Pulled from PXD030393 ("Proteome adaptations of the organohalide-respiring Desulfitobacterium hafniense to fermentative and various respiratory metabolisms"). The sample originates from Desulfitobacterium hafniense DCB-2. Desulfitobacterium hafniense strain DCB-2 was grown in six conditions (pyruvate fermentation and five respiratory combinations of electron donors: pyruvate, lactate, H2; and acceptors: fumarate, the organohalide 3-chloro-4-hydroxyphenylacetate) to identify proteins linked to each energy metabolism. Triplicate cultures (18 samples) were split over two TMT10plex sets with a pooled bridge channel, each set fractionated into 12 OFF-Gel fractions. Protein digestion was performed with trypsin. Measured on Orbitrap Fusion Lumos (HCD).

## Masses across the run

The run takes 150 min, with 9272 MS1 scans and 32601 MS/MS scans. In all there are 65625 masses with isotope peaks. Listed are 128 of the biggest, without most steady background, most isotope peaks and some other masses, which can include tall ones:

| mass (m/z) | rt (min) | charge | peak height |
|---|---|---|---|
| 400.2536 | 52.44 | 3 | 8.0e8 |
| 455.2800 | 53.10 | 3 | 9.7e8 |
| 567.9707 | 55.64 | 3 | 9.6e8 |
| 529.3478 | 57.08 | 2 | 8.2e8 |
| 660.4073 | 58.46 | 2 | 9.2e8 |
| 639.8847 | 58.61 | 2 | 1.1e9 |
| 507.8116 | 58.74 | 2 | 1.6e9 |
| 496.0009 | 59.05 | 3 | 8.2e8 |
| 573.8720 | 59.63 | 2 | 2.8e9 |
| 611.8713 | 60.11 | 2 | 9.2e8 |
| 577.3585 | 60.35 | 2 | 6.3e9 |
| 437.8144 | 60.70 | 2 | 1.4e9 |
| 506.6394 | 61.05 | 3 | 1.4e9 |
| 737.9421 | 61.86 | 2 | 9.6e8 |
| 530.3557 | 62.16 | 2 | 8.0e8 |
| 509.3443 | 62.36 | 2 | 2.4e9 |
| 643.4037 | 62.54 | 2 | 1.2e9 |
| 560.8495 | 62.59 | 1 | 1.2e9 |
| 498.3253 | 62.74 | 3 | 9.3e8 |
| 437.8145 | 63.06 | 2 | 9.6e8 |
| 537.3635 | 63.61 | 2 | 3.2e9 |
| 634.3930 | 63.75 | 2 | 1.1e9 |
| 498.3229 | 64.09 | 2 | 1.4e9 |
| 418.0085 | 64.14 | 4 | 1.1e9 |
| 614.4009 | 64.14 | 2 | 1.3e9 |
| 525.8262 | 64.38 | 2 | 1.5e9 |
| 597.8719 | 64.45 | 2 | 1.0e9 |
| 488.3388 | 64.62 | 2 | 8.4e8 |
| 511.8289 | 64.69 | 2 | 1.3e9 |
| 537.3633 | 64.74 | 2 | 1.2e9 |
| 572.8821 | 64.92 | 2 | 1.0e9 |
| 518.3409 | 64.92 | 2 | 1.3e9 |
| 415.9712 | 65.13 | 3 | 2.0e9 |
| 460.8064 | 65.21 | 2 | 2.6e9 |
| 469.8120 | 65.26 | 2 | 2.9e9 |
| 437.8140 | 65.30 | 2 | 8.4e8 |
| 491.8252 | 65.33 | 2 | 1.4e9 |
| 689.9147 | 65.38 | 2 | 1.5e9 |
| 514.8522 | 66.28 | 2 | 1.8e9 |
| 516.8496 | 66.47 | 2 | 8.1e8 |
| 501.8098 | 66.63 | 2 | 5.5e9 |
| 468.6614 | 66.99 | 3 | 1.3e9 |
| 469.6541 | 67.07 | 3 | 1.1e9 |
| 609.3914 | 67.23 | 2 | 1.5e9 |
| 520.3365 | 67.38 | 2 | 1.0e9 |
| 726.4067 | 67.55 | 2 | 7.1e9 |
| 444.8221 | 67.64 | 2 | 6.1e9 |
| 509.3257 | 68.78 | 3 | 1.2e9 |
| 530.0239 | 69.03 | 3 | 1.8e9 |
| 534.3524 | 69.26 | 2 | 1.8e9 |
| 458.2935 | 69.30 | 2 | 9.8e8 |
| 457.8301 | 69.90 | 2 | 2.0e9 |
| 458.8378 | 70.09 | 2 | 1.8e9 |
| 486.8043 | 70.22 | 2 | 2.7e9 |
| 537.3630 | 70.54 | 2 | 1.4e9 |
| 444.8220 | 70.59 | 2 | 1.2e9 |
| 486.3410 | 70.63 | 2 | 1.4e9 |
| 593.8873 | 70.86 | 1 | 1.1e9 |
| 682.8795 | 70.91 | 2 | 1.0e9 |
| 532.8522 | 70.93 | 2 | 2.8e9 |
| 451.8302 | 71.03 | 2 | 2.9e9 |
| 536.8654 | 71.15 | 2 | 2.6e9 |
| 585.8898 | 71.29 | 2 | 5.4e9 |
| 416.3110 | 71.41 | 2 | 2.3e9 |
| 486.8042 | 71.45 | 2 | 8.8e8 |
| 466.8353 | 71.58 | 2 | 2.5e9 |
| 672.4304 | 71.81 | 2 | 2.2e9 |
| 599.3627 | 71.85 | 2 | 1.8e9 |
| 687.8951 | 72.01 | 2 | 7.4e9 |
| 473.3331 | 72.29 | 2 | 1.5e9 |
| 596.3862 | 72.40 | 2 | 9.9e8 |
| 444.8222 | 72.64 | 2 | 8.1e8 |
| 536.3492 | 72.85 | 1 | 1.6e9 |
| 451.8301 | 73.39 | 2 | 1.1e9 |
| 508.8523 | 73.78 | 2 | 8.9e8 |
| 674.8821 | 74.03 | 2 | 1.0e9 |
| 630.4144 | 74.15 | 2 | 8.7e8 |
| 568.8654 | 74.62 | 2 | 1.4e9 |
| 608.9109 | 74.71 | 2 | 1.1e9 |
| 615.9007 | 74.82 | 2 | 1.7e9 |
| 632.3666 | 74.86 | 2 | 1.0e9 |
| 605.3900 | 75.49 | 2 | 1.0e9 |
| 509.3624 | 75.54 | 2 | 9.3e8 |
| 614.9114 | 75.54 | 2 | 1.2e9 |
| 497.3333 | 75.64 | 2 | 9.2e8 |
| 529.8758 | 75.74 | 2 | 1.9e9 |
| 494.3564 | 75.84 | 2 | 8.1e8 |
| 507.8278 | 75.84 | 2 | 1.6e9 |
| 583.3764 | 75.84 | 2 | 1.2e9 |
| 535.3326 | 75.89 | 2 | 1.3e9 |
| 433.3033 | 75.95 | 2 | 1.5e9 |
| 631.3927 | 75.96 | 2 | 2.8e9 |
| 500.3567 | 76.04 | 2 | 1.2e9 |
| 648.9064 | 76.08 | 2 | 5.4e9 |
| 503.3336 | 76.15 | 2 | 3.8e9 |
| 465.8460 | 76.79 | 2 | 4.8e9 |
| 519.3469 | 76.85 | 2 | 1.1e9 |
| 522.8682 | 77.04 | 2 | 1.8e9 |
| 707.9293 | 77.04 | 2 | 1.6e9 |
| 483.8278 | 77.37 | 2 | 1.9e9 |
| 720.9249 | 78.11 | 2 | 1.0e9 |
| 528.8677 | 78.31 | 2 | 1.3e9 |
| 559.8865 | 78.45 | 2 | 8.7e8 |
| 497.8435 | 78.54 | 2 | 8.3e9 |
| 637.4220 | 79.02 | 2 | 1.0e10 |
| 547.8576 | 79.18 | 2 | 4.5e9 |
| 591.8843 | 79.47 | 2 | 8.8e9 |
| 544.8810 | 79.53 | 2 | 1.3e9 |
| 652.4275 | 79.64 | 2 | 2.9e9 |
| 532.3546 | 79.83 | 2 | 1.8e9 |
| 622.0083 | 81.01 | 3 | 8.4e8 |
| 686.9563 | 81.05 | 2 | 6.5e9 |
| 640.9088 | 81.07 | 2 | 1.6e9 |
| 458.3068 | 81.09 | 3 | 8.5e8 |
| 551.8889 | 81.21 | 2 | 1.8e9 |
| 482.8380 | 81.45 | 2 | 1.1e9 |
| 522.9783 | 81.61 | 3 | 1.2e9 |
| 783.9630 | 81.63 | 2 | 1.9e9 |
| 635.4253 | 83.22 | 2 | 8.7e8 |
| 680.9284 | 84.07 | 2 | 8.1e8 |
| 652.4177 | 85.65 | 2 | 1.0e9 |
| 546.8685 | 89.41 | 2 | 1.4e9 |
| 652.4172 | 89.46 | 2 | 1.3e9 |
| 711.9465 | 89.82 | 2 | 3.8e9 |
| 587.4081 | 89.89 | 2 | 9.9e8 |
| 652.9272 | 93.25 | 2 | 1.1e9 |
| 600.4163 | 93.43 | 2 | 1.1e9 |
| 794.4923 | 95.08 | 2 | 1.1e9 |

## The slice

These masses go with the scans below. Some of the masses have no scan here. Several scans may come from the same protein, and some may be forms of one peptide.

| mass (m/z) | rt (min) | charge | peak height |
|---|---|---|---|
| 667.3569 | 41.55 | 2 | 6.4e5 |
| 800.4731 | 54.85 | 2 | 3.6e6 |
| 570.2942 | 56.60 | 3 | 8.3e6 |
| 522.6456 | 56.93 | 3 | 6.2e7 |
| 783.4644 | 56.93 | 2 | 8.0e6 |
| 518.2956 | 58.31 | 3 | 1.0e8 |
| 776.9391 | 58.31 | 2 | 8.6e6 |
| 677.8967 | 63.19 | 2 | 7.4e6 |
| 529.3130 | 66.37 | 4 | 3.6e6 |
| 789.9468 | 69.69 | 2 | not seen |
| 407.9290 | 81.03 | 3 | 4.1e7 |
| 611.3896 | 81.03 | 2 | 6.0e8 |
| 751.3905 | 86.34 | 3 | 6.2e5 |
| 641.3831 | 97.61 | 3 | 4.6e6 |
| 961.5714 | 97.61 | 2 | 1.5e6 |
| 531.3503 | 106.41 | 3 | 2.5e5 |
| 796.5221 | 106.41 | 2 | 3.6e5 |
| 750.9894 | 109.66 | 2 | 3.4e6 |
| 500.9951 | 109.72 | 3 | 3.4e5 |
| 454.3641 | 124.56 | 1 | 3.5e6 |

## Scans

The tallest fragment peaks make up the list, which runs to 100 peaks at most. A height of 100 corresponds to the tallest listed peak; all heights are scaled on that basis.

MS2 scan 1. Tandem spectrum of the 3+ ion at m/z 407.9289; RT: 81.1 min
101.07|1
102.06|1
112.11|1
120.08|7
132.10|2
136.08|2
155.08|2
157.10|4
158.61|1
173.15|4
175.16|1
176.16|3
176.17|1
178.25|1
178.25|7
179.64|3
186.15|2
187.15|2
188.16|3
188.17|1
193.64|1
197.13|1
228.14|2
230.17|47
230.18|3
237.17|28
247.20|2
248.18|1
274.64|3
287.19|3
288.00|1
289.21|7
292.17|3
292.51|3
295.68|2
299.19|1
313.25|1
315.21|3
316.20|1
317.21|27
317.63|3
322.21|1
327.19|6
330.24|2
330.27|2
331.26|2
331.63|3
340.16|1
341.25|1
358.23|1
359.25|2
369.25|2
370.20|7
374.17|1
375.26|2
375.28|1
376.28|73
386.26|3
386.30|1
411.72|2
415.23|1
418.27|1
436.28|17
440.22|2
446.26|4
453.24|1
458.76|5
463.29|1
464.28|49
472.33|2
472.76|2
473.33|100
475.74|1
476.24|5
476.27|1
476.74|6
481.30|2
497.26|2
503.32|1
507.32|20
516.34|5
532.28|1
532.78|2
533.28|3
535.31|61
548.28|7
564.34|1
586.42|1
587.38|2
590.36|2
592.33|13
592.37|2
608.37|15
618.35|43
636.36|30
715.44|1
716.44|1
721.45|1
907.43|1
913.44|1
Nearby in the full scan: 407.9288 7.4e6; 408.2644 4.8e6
Putative peptide: [TMT6plex]-SFATLPK[TMT6plex] 98%
From: tryptophan synthase (Dhaf_0861, B8FX38)
Fragment matches: 120.08 [imm. F]; 230.17 [intact tag]; 237.17 [y2(2+)]; 289.21 [a1]; 317.21 [b1]; 359.25 [y1-NH3]; 376.28 [y1]; 436.28 [a2]; 446.26 [b2-H2O]; 464.28 [b2]; 473.33 [y2]; 507.32 [a3]; 535.31 [b3]; 586.42 [y3]; 608.37 [a4]; 618.35 [b4-H2O]; 636.36 [b4]

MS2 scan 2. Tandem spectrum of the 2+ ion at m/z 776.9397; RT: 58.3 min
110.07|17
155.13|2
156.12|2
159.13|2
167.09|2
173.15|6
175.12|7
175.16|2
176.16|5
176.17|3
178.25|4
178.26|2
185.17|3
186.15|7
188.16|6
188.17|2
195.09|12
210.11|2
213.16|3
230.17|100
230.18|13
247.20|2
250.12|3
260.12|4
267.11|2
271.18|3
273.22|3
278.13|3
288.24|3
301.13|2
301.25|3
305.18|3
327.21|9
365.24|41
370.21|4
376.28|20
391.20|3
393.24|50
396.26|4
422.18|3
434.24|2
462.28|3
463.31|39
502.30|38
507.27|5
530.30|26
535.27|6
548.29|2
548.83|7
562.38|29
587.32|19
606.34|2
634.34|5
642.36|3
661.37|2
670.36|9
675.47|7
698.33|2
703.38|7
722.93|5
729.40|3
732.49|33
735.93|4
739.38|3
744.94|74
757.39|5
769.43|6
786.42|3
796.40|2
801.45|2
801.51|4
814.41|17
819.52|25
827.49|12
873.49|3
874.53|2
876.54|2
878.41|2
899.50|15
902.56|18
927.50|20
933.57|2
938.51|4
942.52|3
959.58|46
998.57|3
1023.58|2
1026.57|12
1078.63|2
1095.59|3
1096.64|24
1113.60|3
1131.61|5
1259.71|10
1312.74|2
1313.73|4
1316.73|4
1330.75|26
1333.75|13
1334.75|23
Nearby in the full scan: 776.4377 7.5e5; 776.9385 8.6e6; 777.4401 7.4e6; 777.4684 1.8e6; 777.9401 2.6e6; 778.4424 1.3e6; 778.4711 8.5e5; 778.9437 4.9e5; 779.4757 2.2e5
Putative peptide: [TMT6plex]-YHGM[Oxidation]SGIVSK[TMT6plex] 99%
From: tryptophan synthase (Dhaf_0861, B8FX38)
Fragment matches: 110.07 [imm. H]; 230.17 [intact tag]; 365.24 [a1]; 376.28 [y1]; 393.24 [b1]; 463.31 [y2]; 502.30 [a2]; 530.30 [b2]; 562.38 [y3]; 587.32 [b3]; 670.36 [b4-CH4SO]; 675.47 [y4]; 732.49 [y5]; 744.94 [precursor-CH4SO(2+)]; 757.39 [b5-CH4SO]; 801.51 [y6-H2O]; 814.41 [b6-CH4SO]; 819.52 [y6]; 878.41 [b6]; 902.56 [y7-CH4SO]; 927.50 [b7-CH4SO]; 959.58 [y8-CH4SO]; 1023.58 [y8]; 1026.57 [b8-CH4SO]; 1096.64 [y9-CH4SO]; 1113.60 [b9-CH4SO]

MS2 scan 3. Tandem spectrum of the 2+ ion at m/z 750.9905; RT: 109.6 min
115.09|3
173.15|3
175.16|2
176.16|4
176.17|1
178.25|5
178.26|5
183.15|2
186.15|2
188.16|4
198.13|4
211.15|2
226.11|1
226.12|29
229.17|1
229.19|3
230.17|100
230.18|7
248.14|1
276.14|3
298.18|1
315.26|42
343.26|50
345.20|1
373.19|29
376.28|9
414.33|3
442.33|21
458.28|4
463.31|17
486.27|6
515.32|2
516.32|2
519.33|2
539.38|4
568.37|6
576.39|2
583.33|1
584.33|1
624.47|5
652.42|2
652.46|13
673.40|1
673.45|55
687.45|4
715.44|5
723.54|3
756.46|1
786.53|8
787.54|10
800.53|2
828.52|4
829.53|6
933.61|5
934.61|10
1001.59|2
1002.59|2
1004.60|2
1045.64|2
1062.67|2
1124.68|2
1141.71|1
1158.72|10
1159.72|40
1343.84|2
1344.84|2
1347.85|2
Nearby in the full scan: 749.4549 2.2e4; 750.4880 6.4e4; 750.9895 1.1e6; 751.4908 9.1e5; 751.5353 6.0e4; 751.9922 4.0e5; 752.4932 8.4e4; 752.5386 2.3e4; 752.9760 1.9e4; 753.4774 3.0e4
Putative peptide: [TMT6plex]-IPQFLPISK[TMT6plex] 99%
From: Radical SAM core domain-containing protein (DSY1968, Q24W35)
Fragment matches: 230.17 [intact tag]; 298.18 [int(PIS)]; 315.26 [a1]; 343.26 [b1]; 373.19 [int(PQF)]; 376.28 [y1]; 463.31 [y2]; 486.27 [int(PQFL)]; 568.37 [b3]; 576.39 [y3]; 583.33 [int(PQFLP)]; 673.45 [y4]; 687.45 [a4]; 715.44 [b4]; 786.53 [y5]; 800.53 [a5]; 828.52 [b5]; 933.61 [y6]; 1158.72 [y8]

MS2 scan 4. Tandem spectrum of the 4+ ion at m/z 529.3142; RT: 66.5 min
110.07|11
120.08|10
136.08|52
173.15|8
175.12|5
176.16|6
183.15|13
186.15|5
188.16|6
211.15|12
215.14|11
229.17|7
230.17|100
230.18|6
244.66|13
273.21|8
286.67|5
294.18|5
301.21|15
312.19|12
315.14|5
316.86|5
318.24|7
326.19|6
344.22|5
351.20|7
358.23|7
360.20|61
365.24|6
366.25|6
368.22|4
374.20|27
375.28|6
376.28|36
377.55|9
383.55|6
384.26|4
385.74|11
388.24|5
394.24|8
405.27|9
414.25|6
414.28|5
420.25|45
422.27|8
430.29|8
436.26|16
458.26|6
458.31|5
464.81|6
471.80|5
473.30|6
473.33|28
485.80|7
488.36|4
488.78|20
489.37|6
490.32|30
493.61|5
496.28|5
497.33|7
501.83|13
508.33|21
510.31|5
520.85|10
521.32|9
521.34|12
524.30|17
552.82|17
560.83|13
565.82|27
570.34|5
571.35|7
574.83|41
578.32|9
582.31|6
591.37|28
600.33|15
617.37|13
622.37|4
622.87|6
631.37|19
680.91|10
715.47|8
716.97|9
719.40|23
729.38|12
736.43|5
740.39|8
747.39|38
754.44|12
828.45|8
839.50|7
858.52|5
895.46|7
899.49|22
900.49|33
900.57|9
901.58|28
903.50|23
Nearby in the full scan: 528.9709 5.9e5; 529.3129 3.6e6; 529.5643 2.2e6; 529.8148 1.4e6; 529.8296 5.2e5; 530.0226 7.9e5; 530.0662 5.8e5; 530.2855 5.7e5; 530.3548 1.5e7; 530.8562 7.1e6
Putative peptide: [TMT6plex]-AGLRPDHATIVYTNK[TMT6plex] 99%
From: Radical SAM core domain-containing protein (DSY1968, Q24W35)
Fragment matches: 110.07 [imm. H]; 136.08 [imm. Y]; 230.17 [intact tag]; 273.21 [a1]; 301.21 [b1]; 326.19 [b7(3+)]; 358.23 [b2]; 376.28 [y1]; 383.55 [b9(3+)]; 420.25 [b6(2+)]; 473.30 [y2-NH3]; 488.78 [b7(2+)]; 490.32 [y2]; 524.30 [b8(2+)]; 565.82 [b9-H2O(2+)]; 574.83 [b9(2+)]; 591.37 [y3]; 622.37 [b10-H2O(2+)]; 622.87 [b10-H2O(2+) M+1]; 631.37 [b10(2+)]; 680.91 [b11(2+)]; 736.43 [y4-H2O]; 754.44 [y4]; 839.50 [b6]

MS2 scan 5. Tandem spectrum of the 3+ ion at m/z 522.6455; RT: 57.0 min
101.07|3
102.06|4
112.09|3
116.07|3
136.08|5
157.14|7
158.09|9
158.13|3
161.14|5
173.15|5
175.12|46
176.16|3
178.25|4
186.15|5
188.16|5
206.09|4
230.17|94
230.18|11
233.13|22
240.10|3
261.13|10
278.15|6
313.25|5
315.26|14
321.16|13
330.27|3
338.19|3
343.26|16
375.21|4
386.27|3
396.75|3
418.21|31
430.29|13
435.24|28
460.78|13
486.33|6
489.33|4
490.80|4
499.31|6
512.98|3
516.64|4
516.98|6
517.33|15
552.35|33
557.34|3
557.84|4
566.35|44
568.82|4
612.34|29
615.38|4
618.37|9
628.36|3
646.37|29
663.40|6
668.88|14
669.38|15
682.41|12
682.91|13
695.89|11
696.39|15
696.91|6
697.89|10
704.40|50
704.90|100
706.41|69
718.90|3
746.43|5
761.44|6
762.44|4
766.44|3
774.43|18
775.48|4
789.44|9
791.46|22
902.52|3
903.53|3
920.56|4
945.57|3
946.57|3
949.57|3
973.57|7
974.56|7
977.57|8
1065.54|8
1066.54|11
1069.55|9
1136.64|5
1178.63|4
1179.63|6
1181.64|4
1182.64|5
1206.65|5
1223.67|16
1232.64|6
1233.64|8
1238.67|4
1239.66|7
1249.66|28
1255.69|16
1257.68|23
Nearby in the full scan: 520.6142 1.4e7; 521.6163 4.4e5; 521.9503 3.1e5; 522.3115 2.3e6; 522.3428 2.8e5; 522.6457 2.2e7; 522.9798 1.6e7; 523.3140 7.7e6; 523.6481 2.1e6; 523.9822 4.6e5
Putative peptide: [TMT6plex]-ISSEQK[TMT6plex]PYR 99%
From: tryptophan synthase (Dhaf_0861, B8FX38)
Fragment matches: 101.07 [imm. Q]; 102.06 [imm. E]; 112.09 [imm. R-NH3]; 136.08 [imm. Y]; 158.09 [y1-NH3]; 175.12 [y1]; 230.17 [intact tag]; 315.26 [a1]; 321.16 [y2-NH3]; 338.19 [y2]; 343.26 [b1]; 396.75 [y4(2+)]; 418.21 [y3-NH3]; 430.29 [b2]; 435.24 [y3]; 460.78 [y5(2+)]; 489.33 [a3]; 499.31 [b3-H2O]; 516.64 [precursor-H2O(3+)]; 516.98 [precursor-H2O(3+) M+1]; 517.33 [b3]; 557.34 [b6-H2O(2+)]; 557.84 [b6-NH3(2+)]; 566.35 [b6(2+)]; 568.82 [y7(2+)]; 612.34 [y8(2+)]; 615.38 [int(EQK[TMT6plex])]; 618.37 [a4]; 628.36 [b4-H2O]; 646.37 [b4]; 746.43 [a5]; 774.43 [b5]; 775.48 [y4-NH3]; 903.53 [y5-NH3]; 920.56 [y5]; 1136.64 [y7]; 1206.65 [y8-NH3]; 1223.67 [y8]

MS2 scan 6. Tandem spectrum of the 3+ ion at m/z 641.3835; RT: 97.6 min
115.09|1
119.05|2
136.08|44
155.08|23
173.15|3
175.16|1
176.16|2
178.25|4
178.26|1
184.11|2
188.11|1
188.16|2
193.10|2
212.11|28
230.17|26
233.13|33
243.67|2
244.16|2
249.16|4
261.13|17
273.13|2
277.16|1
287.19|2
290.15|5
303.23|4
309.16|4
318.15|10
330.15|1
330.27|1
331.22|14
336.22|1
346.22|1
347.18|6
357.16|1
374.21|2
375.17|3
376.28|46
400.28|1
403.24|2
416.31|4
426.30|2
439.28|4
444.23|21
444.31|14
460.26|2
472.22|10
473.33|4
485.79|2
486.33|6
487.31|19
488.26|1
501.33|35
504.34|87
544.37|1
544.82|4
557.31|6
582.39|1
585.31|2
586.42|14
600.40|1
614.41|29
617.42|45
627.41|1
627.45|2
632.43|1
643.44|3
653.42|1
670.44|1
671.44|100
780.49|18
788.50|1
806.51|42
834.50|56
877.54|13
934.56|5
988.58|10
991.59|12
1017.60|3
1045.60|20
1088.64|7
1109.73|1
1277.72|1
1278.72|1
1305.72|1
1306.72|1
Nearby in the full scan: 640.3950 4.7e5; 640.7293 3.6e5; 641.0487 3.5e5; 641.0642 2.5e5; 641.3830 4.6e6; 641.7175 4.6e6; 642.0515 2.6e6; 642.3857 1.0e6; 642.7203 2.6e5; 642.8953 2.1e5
Putative peptide: [TMT6plex]-TLGLGYPGGPYIQK[TMT6plex] 99%
From: tRNA N6-adenosine threonylcarbamoyltransferase (tsaD, Q24QC9)
Fragment matches: 136.08 [imm. Y]; 155.08 [int(PG)]; 212.11 [int(PGG)]; 230.17 [intact tag]; 233.13 [int(YP-CO)]; 244.16 [y2-NH3(2+)]; 249.16 [int(YI-CO)]; 261.13 [int(YP)]; 277.16 [int(YI)]; 303.23 [a1]; 309.16 [int(PGGP)]; 318.15 [int(GYP)]; 331.22 [b1]; 374.21 [int(PYI)]; 375.17 [int(GYPG)]; 376.28 [y1]; 416.31 [a2]; 426.30 [b2-H2O]; 439.28 [y5(2+)]; 444.31 [b2]; 472.22 [int(PGGPY)]; 473.33 [a3]; 486.33 [y2-H2O]; 487.31 [y2-NH3]; 501.33 [b3]; 504.34 [y2]; 544.82 [y8(2+)]; 585.31 [int(PGGPYI)]; 586.42 [a4]; 600.40 [y3-NH3]; 614.41 [b4]; 617.42 [y3]; 643.44 [a5]; 653.42 [b5-H2O]; 671.44 [b5]; 780.49 [y4]; 806.51 [a6]; 834.50 [b6]; 877.54 [y5]; 934.56 [y6]; 988.58 [b8]; 991.59 [y7]; 1017.60 [a9]; 1045.60 [b9]; 1088.64 [y8]; 1277.72 [a11]; 1278.72 [a11 M+1]; 1305.72 [b11]; 1306.72 [b11 M+1]

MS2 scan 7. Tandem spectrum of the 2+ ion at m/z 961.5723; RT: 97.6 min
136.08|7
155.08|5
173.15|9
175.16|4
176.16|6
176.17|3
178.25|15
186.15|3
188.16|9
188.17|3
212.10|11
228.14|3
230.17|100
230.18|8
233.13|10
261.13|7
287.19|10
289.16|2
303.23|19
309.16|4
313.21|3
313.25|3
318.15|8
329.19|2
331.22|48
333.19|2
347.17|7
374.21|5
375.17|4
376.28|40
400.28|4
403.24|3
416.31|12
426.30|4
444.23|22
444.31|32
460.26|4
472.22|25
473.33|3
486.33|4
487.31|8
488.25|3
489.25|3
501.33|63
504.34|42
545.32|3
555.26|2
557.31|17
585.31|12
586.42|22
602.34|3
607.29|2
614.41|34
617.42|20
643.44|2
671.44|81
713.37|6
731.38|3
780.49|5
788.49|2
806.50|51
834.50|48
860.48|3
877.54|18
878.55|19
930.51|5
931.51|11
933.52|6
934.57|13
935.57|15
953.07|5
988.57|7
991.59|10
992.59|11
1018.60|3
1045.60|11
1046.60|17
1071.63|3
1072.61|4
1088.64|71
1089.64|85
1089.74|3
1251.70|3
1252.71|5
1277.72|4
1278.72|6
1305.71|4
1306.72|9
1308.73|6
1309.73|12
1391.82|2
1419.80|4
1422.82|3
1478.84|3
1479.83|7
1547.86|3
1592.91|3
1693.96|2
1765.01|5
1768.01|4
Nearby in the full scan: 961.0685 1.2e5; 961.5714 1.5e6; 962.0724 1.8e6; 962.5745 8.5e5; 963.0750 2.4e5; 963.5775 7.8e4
Same neutral mass as scan 6, at another charge and at about the same time. Recurring here: that scan's y1, y2, y3, y4, y5, y6, y7 and y8.
Putative peptide: [TMT6plex]-TLGLGYPGGPYIQK[TMT6plex] 99%
From: tRNA N6-adenosine threonylcarbamoyltransferase (tsaD, Q24QC9)
Fragment matches: 136.08 [imm. Y]; 155.08 [int(PG)]; 212.10 [int(PGG)]; 228.14 [int(GLG)]; 230.17 [intact tag]; 233.13 [int(YP-CO)]; 261.13 [int(YP)]; 303.23 [a1]; 309.16 [int(PGGP)]; 318.15 [int(GYP)]; 331.22 [b1]; 374.21 [int(PYI)]; 375.17 [int(GYPG)]; 376.28 [y1]; 416.31 [a2]; 426.30 [b2-H2O]; 444.31 [b2]; 472.22 [int(PGGPY)]; 473.33 [a3]; 486.33 [y2-H2O]; 487.31 [y2-NH3]; 501.33 [b3]; 504.34 [y2]; 585.31 [int(PGGPYI)]; 586.42 [a4]; 614.41 [b4]; 617.42 [y3]; 643.44 [a5]; 671.44 [b5]; 780.49 [y4]; 806.50 [a6]; 834.50 [b6]; 877.54 [y5]; 878.55 [y5 M+1]; 934.57 [y6]; 935.57 [y6 M+1]; 953.07 [precursor-NH3(2+)]; 988.57 [b8]; 991.59 [y7]; 992.59 [y7 M+1]; 1045.60 [b9]; 1088.64 [y8]; 1089.64 [y8 M+1]; 1251.70 [y9]; 1277.72 [a11]; 1305.71 [b11]; 1308.73 [y10]; 1478.84 [y12]

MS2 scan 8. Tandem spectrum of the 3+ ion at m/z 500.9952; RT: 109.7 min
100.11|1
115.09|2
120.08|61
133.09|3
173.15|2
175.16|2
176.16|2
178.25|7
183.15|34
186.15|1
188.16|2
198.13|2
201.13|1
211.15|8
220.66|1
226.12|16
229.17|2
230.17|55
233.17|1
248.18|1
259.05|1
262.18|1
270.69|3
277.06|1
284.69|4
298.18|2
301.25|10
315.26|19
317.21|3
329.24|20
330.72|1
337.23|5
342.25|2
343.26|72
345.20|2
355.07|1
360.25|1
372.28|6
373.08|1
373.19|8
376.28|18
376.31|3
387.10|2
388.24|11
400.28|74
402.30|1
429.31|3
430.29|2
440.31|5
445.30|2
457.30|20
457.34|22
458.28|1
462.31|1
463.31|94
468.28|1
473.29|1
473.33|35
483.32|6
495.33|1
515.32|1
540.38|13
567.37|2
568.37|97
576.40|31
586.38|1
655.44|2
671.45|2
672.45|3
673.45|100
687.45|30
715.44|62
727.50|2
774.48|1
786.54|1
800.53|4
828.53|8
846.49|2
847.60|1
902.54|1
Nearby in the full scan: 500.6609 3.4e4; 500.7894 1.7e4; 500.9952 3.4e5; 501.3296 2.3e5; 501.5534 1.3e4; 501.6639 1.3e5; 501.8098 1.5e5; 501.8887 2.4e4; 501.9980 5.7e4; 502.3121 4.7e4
The same neutral mass as scan 3, in a different charge state and at about the same time. Recurring here: scan 3's b3, b4, b5, y1, y2, y3, y4 and y5.
Putative peptide: [TMT6plex]-IPQFLPISK[TMT6plex] 99%
From: Radical SAM core domain-containing protein (DSY1968, Q24W35)
Fragment matches: 120.08 [imm. F]; 183.15 [int(LP-CO)]; 198.13 [int(PQ-CO)]; 201.13 [int(IS)]; 211.15 [int(LP)]; 226.12 [int(PQ)]; 230.17 [intact tag]; 298.18 [int(PIS)]; 315.26 [a1]; 337.23 [y4(2+)]; 343.26 [b1]; 373.19 [int(PQF)]; 376.28 [y1]; 440.31 [b2]; 445.30 [y2-H2O]; 463.31 [y2]; 540.38 [a3]; 568.37 [b3]; 576.40 [y3]; 655.44 [y4-H2O]; 673.45 [y4]; 687.45 [a4]; 715.44 [b4]; 786.54 [y5]; 800.53 [a5]; 828.53 [b5]

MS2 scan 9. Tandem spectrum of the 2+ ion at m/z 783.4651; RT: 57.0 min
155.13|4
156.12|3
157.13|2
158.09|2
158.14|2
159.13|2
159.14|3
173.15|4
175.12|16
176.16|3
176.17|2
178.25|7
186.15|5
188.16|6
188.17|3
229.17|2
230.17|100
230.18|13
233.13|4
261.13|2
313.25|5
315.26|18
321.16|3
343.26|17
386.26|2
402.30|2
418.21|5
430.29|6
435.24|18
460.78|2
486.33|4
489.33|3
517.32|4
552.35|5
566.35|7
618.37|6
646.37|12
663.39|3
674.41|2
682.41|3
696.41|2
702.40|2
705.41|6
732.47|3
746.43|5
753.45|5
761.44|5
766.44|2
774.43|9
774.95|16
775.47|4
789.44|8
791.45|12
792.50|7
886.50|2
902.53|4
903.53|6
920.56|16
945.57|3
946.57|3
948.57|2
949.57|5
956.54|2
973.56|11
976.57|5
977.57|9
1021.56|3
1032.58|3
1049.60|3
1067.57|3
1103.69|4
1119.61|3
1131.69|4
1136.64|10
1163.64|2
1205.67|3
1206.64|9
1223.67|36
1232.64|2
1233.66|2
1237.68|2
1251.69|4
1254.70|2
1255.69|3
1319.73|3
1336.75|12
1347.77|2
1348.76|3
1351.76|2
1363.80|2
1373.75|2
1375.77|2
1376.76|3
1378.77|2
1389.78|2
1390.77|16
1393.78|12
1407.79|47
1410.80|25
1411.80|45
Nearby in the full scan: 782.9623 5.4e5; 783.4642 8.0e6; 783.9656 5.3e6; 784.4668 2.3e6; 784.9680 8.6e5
The same neutral mass as scan 5, in a different charge state and at about the same time. The peaks in common include that scan's b5, b6(2+), y1, y3, y5, y5(2+), y7 and y8.
Putative peptide: [TMT6plex]-ISSEQK[TMT6plex]PYR 99%
From: tryptophan synthase (Dhaf_0861, B8FX38)
Fragment matches: 158.09 [y1-NH3]; 175.12 [y1]; 230.17 [intact tag]; 315.26 [a1]; 321.16 [y2-NH3]; 343.26 [b1]; 402.30 [a2]; 418.21 [y3-NH3]; 430.29 [b2]; 435.24 [y3]; 460.78 [y5(2+)]; 489.33 [a3]; 517.32 [b3]; 566.35 [b6(2+)]; 618.37 [a4]; 646.37 [b4]; 696.41 [b8(2+)]; 702.40 [int(SEQK[TMT6plex])]; 746.43 [a5]; 774.43 [b5]; 774.95 [precursor-NH3(2+)]; 775.47 [y4-NH3]; 792.50 [y4]; 903.53 [y5-NH3]; 920.56 [y5]; 1032.58 [y6-NH3]; 1049.60 [y6]; 1103.69 [a6]; 1119.61 [y7-NH3]; 1131.69 [b6]; 1136.64 [y7]; 1205.67 [y8-H2O]; 1206.64 [y8-NH3]; 1223.67 [y8]

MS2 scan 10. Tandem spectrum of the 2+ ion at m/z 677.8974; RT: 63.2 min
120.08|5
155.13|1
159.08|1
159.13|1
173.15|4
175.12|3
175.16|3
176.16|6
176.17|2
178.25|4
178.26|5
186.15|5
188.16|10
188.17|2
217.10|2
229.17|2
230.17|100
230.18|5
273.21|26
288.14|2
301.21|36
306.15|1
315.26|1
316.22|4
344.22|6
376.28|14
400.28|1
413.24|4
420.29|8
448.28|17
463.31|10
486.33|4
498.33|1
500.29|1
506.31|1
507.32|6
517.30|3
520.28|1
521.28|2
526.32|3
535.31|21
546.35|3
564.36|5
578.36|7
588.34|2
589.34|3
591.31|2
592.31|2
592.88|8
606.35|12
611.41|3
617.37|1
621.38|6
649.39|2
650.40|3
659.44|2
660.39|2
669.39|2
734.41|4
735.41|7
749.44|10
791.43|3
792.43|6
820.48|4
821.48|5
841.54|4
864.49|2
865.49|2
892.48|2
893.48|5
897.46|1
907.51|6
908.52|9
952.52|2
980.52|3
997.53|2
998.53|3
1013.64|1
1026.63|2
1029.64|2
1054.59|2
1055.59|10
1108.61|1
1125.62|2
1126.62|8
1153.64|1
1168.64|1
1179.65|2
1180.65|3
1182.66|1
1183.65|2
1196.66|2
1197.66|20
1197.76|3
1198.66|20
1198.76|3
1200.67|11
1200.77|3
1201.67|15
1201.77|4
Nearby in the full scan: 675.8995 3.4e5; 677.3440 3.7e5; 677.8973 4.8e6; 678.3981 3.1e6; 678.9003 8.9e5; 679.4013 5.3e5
Putative peptide: [TMT6plex]-AFSAAGGTSK[TMT6plex] 99%
From: tRNA pseudouridine synthase A (truA, B8FTY6)
Fragment matches: 120.08 [imm. F]; 230.17 [intact tag]; 273.21 [a1]; 288.14 [int(FSA-H2O)]; 301.21 [b1]; 306.15 [int(FSA)]; 376.28 [y1]; 420.29 [a2]; 448.28 [b2]; 463.31 [y2]; 507.32 [a3]; 517.30 [b3-H2O]; 535.31 [b3]; 546.35 [y3-H2O]; 564.36 [y3]; 578.36 [a4]; 588.34 [b4-H2O]; 606.35 [b4]; 621.38 [y4]; 660.39 [y5-H2O]; 734.41 [b6]; 749.44 [y6]; 791.43 [b7]; 820.48 [y7]; 864.49 [a8]; 892.48 [b8]; 907.51 [y8]; 1054.59 [y9]

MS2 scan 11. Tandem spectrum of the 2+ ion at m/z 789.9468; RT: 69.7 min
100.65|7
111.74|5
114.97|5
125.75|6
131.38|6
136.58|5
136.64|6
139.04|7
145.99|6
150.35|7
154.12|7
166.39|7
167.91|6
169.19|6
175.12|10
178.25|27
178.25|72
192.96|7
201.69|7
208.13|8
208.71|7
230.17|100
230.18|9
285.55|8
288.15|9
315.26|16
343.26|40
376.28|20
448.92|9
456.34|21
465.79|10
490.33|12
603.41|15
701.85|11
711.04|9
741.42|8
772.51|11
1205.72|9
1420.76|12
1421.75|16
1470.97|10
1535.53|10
Putative peptide: none found

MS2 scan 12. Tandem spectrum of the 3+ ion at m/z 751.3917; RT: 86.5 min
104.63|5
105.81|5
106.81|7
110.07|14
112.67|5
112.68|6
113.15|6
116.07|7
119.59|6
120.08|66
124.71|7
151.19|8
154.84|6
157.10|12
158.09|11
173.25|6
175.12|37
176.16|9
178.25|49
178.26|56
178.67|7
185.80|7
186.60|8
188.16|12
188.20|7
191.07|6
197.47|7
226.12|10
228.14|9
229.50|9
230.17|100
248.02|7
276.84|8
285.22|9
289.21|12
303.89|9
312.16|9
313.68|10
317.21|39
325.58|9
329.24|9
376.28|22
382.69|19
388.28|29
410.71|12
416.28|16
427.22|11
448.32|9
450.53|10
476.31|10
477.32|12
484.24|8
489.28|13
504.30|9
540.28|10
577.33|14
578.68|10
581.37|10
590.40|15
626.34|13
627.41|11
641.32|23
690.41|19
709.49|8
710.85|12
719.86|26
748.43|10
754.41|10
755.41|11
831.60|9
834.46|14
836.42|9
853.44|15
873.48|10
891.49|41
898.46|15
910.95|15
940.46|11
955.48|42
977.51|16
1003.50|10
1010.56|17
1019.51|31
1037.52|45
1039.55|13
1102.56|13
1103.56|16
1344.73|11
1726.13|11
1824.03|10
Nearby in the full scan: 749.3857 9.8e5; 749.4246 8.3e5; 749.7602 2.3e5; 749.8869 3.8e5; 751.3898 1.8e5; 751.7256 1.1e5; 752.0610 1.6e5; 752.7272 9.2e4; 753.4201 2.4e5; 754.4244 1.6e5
Putative peptide: [TMT6plex]-M[Oxidation]YTLGSGFIPSP[Oxidation]NHSGGLR 75% or other 25%
From: tryptophan synthase (Dhaf_0861, B8FX38), if the peptide is right
Fragment matches: 110.07 [imm. H]; 120.08 [imm. F]; 158.09 [y1-NH3]; 175.12 [y1]; 228.14 [int(GGL)]; 230.17 [intact tag]; 313.68 [y6(2+)]; 427.22 [y8(2+)]; 489.28 [y5]; 540.28 [b2]; 577.33 [b3-CH4SO]; 626.34 [y6]; 641.32 [b3]; 690.41 [b4-CH4SO]; 754.41 [b4]; 834.46 [b6-CH4SO]; 853.44 [y8]; 891.49 [b7-CH4SO]; 898.46 [b6]; 940.46 [y9]; 955.48 [b7]; 1019.51 [y10-H2O]; 1037.52 [y10]; 1102.56 [b8]; 1103.56 [b8 M+1]

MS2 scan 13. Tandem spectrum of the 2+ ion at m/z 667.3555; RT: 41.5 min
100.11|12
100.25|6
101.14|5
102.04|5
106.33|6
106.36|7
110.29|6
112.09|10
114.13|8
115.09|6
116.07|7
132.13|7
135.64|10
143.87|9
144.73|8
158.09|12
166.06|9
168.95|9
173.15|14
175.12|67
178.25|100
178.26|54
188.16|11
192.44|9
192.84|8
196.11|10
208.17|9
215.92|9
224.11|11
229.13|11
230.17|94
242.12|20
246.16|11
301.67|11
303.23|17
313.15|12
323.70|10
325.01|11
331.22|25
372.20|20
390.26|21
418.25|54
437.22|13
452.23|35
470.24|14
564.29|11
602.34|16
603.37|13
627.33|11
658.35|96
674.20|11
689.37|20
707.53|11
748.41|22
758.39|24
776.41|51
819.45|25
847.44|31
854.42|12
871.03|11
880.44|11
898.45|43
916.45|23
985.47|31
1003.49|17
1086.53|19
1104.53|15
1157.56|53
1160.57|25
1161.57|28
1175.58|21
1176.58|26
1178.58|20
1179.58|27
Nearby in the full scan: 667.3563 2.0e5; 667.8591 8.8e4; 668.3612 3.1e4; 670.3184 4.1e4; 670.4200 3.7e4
Putative peptide: [TMT6plex]-TSPSSSAPQSR 95%
From: Radical SAM core domain-containing protein (DSY1968, Q24W35)
Fragment matches: 112.09 [imm. R-NH3]; 158.09 [y1-NH3]; 175.12 [y1]; 230.17 [intact tag]; 303.23 [a1]; 313.15 [int(PQS)]; 331.22 [b1]; 372.20 [y3-H2O]; 390.26 [a2]; 418.25 [b2]; 470.24 [y4-NH3]; 602.34 [b4]; 627.33 [y6-H2O]; 658.35 [precursor-H2O(2+)]; 689.37 [b5]; 748.41 [a6]; 758.39 [b6-H2O]; 776.41 [b6]; 819.45 [a7]; 847.44 [b7]; 898.45 [y9-H2O]; 916.45 [y9]; 985.47 [y10-H2O]; 1003.49 [y10]

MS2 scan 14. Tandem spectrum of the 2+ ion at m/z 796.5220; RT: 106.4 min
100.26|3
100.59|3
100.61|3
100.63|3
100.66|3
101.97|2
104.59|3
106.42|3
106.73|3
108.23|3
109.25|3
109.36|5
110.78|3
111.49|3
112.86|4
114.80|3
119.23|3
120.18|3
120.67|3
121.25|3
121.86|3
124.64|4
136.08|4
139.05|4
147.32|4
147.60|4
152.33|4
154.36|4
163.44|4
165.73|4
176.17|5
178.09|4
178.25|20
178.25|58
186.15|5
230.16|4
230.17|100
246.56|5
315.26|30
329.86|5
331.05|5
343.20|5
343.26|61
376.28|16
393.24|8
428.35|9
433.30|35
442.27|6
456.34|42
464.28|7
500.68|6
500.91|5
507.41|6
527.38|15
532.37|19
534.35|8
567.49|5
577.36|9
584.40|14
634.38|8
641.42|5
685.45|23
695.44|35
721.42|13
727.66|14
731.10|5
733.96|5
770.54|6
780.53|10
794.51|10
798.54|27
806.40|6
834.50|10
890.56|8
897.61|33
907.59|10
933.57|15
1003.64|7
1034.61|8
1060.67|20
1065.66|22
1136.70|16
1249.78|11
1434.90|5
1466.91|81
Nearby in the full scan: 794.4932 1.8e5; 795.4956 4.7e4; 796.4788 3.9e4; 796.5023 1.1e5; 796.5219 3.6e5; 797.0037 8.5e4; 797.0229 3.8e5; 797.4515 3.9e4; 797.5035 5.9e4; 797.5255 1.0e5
Putative peptide: [TMT6plex]-IIAGTLVYVGK[TMT6plex] 99%
From: tRNA pseudouridine synthase A (truA, B8FTY6)
Fragment matches: 136.08 [imm. Y]; 230.17 [intact tag]; 315.26 [a1]; 343.20 [int(IAGT)]; 343.26 [b1]; 376.28 [y1]; 428.35 [a2]; 433.30 [y2]; 456.34 [b2]; 527.38 [b3]; 532.37 [y3]; 584.40 [b4]; 685.45 [b5]; 695.44 [y4]; 770.54 [a6]; 780.53 [b6-H2O]; 794.51 [y5]; 798.54 [b6]; 890.56 [y6-NH3]; 897.61 [b7]; 907.59 [y6]; 1060.67 [b8]; 1065.66 [y8]; 1136.70 [y9]; 1249.78 [y10]

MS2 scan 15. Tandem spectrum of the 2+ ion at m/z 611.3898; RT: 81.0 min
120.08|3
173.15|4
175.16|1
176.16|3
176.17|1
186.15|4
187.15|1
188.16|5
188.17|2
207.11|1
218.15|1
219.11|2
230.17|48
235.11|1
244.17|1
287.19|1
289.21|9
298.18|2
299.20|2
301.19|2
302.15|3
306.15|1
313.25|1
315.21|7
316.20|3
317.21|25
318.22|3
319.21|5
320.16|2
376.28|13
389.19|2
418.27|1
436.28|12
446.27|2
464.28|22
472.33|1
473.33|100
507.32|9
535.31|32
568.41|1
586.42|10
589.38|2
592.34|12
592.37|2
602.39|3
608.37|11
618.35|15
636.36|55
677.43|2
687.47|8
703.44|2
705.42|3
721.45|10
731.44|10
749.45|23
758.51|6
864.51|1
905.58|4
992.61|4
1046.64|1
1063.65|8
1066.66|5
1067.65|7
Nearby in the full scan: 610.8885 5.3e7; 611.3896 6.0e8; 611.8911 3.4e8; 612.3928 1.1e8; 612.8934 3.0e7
Same neutral mass as scan 1, at another charge and at about the same time. Recurring here: that scan's b1, b2, b3, b4, y1, y2 and y3.
Putative peptide: [TMT6plex]-SFATLPK[TMT6plex] 99%
From: tryptophan synthase (Dhaf_0861, B8FX38)
Fragment matches: 120.08 [imm. F]; 219.11 [int(FA)]; 230.17 [intact tag]; 289.21 [a1]; 302.15 [int(FAT-H2O)]; 317.21 [b1]; 320.16 [int(FAT)]; 376.28 [y1]; 436.28 [a2]; 446.27 [b2-H2O]; 464.28 [b2]; 473.33 [y2]; 507.32 [a3]; 535.31 [b3]; 568.41 [y3-H2O]; 586.42 [y3]; 602.39 [precursor-H2O(2+)]; 608.37 [a4]; 618.35 [b4-H2O]; 636.36 [b4]; 687.47 [y4]; 721.45 [a5]; 731.44 [b5-H2O]; 749.45 [b5]; 758.51 [y5]; 905.58 [y6]

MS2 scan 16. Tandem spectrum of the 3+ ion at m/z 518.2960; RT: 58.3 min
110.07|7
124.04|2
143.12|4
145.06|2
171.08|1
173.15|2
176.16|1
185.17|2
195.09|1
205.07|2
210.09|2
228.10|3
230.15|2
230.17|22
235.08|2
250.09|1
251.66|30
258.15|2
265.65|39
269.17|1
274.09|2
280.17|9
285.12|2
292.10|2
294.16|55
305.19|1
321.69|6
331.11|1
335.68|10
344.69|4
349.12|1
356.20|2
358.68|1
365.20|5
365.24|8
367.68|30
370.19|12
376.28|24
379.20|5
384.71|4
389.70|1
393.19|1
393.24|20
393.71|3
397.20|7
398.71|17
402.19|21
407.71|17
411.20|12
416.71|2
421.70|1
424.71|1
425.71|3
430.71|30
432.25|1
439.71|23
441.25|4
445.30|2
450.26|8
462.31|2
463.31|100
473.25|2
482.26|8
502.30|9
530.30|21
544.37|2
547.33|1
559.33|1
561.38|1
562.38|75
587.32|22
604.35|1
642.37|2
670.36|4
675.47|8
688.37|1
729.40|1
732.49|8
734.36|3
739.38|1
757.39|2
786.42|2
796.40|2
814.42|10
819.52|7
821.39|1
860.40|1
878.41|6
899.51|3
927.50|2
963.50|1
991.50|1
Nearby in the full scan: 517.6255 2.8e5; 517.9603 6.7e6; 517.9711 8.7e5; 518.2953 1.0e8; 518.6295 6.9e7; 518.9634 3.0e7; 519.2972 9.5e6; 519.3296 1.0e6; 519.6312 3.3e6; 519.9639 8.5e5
Same neutral mass as scan 2, at another charge and at about the same time. Shared peaks include scan 2's b3, b6, y1, y2, y3, y4, y5 and y6.
Putative peptide: [TMT6plex]-YHGM[Oxidation]SGIVSK[TMT6plex] 99%
From: tryptophan synthase (Dhaf_0861, B8FX38)
Fragment matches: 110.07 [imm. H]; 145.06 [int(SG)]; 195.09 [int(HG)]; 205.07 [int(GM[Oxidation])]; 230.17 [intact tag]; 235.08 [int(M[Oxidation]S)]; 258.15 [int(SGI)]; 265.65 [b2(2+)]; 274.09 [int(GM[Oxidation]S-H2O)]; 292.10 [int(GM[Oxidation]S)]; 294.16 [b3(2+)]; 349.12 [int(GM[Oxidation]SG)]; 358.68 [b4-H2O(2+)]; 365.24 [a1]; 367.68 [b4(2+)]; 376.28 [y1]; 393.24 [b1]; 402.19 [b5-H2O(2+)]; 411.20 [b5(2+)]; 430.71 [b6-H2O(2+)]; 439.71 [b6(2+)]; 445.30 [y2-H2O]; 463.31 [y2]; 502.30 [a2]; 530.30 [b2]; 544.37 [y3-H2O]; 559.33 [a3]; 562.38 [y3]; 587.32 [b3]; 670.36 [b4-CH4SO]; 675.47 [y4]; 732.49 [y5]; 734.36 [b4]; 757.39 [b5-CH4SO]; 814.42 [b6-CH4SO]; 819.52 [y6]; 821.39 [b5]; 860.40 [b6-H2O]; 878.41 [b6]; 927.50 [b7-CH4SO]; 963.50 [a7]; 991.50 [b7]

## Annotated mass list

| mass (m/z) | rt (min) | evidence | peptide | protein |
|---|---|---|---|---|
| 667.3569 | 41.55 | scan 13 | [TMT6plex]-TSPSSSAPQSR | Radical SAM core domain-containing protein (Q24W35) |
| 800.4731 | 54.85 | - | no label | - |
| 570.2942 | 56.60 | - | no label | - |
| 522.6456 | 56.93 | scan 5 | [TMT6plex]-ISSEQK[TMT6plex]PYR | tryptophan synthase (B8FX38) |
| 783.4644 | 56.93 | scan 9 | [TMT6plex]-ISSEQK[TMT6plex]PYR | tryptophan synthase (B8FX38) |
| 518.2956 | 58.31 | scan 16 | [TMT6plex]-YHGM[Oxidation]SGIVSK[TMT6plex] | tryptophan synthase (B8FX38) |
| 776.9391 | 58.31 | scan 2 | [TMT6plex]-YHGM[Oxidation]SGIVSK[TMT6plex] | tryptophan synthase (B8FX38) |
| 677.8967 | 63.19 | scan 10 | [TMT6plex]-AFSAAGGTSK[TMT6plex] | truA |
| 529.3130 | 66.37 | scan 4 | [TMT6plex]-AGLRPDHATIVYTNK[TMT6plex] | Radical SAM core domain-containing protein (Q24W35) |
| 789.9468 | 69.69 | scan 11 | no label | - |
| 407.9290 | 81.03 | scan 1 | [TMT6plex]-SFATLPK[TMT6plex] | tryptophan synthase (B8FX38) |
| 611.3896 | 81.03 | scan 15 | [TMT6plex]-SFATLPK[TMT6plex] | tryptophan synthase (B8FX38) |
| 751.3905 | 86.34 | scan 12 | [TMT6plex]-M[Oxidation]YTLGSGFIPSP[Oxidation]NHSGGLR (uncertain) | tryptophan synthase (B8FX38), if the peptide is right |
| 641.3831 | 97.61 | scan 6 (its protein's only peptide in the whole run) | [TMT6plex]-TLGLGYPGGPYIQK[TMT6plex] | tsaD (rests on one peptide) |
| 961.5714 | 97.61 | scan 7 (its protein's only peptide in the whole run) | [TMT6plex]-TLGLGYPGGPYIQK[TMT6plex] | tsaD (rests on one peptide) |
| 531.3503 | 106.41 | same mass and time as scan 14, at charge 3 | [TMT6plex]-IIAGTLVYVGK[TMT6plex] | truA |
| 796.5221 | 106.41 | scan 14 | [TMT6plex]-IIAGTLVYVGK[TMT6plex] | truA |
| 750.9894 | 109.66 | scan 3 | [TMT6plex]-IPQFLPISK[TMT6plex] | Radical SAM core domain-containing protein (Q24W35) |
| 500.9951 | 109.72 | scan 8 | [TMT6plex]-IPQFLPISK[TMT6plex] | Radical SAM core domain-containing protein (Q24W35) |
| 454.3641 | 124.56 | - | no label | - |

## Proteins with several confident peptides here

- Scans 1, 2, 5, 9, 15 and 16: 3 peptides of tryptophan synthase (Dhaf_0861, B8FX38). These scans cover residues 165-173, 343-352 and 447-453 of its 455 residues. Scan 12 may belong here too.
- Scans 3, 4, 8 and 13: 3 peptides of Radical SAM core domain-containing protein (DSY1968, Q24W35). These scans cover residues 6-14, 113-127 and 613-623 of its 642 residues.
- Scans 10 and 14: 2 peptides of tRNA pseudouridine synthase A (truA, B8FTY6). These scans cover residues 160-169 and 203-213 of its 271 residues.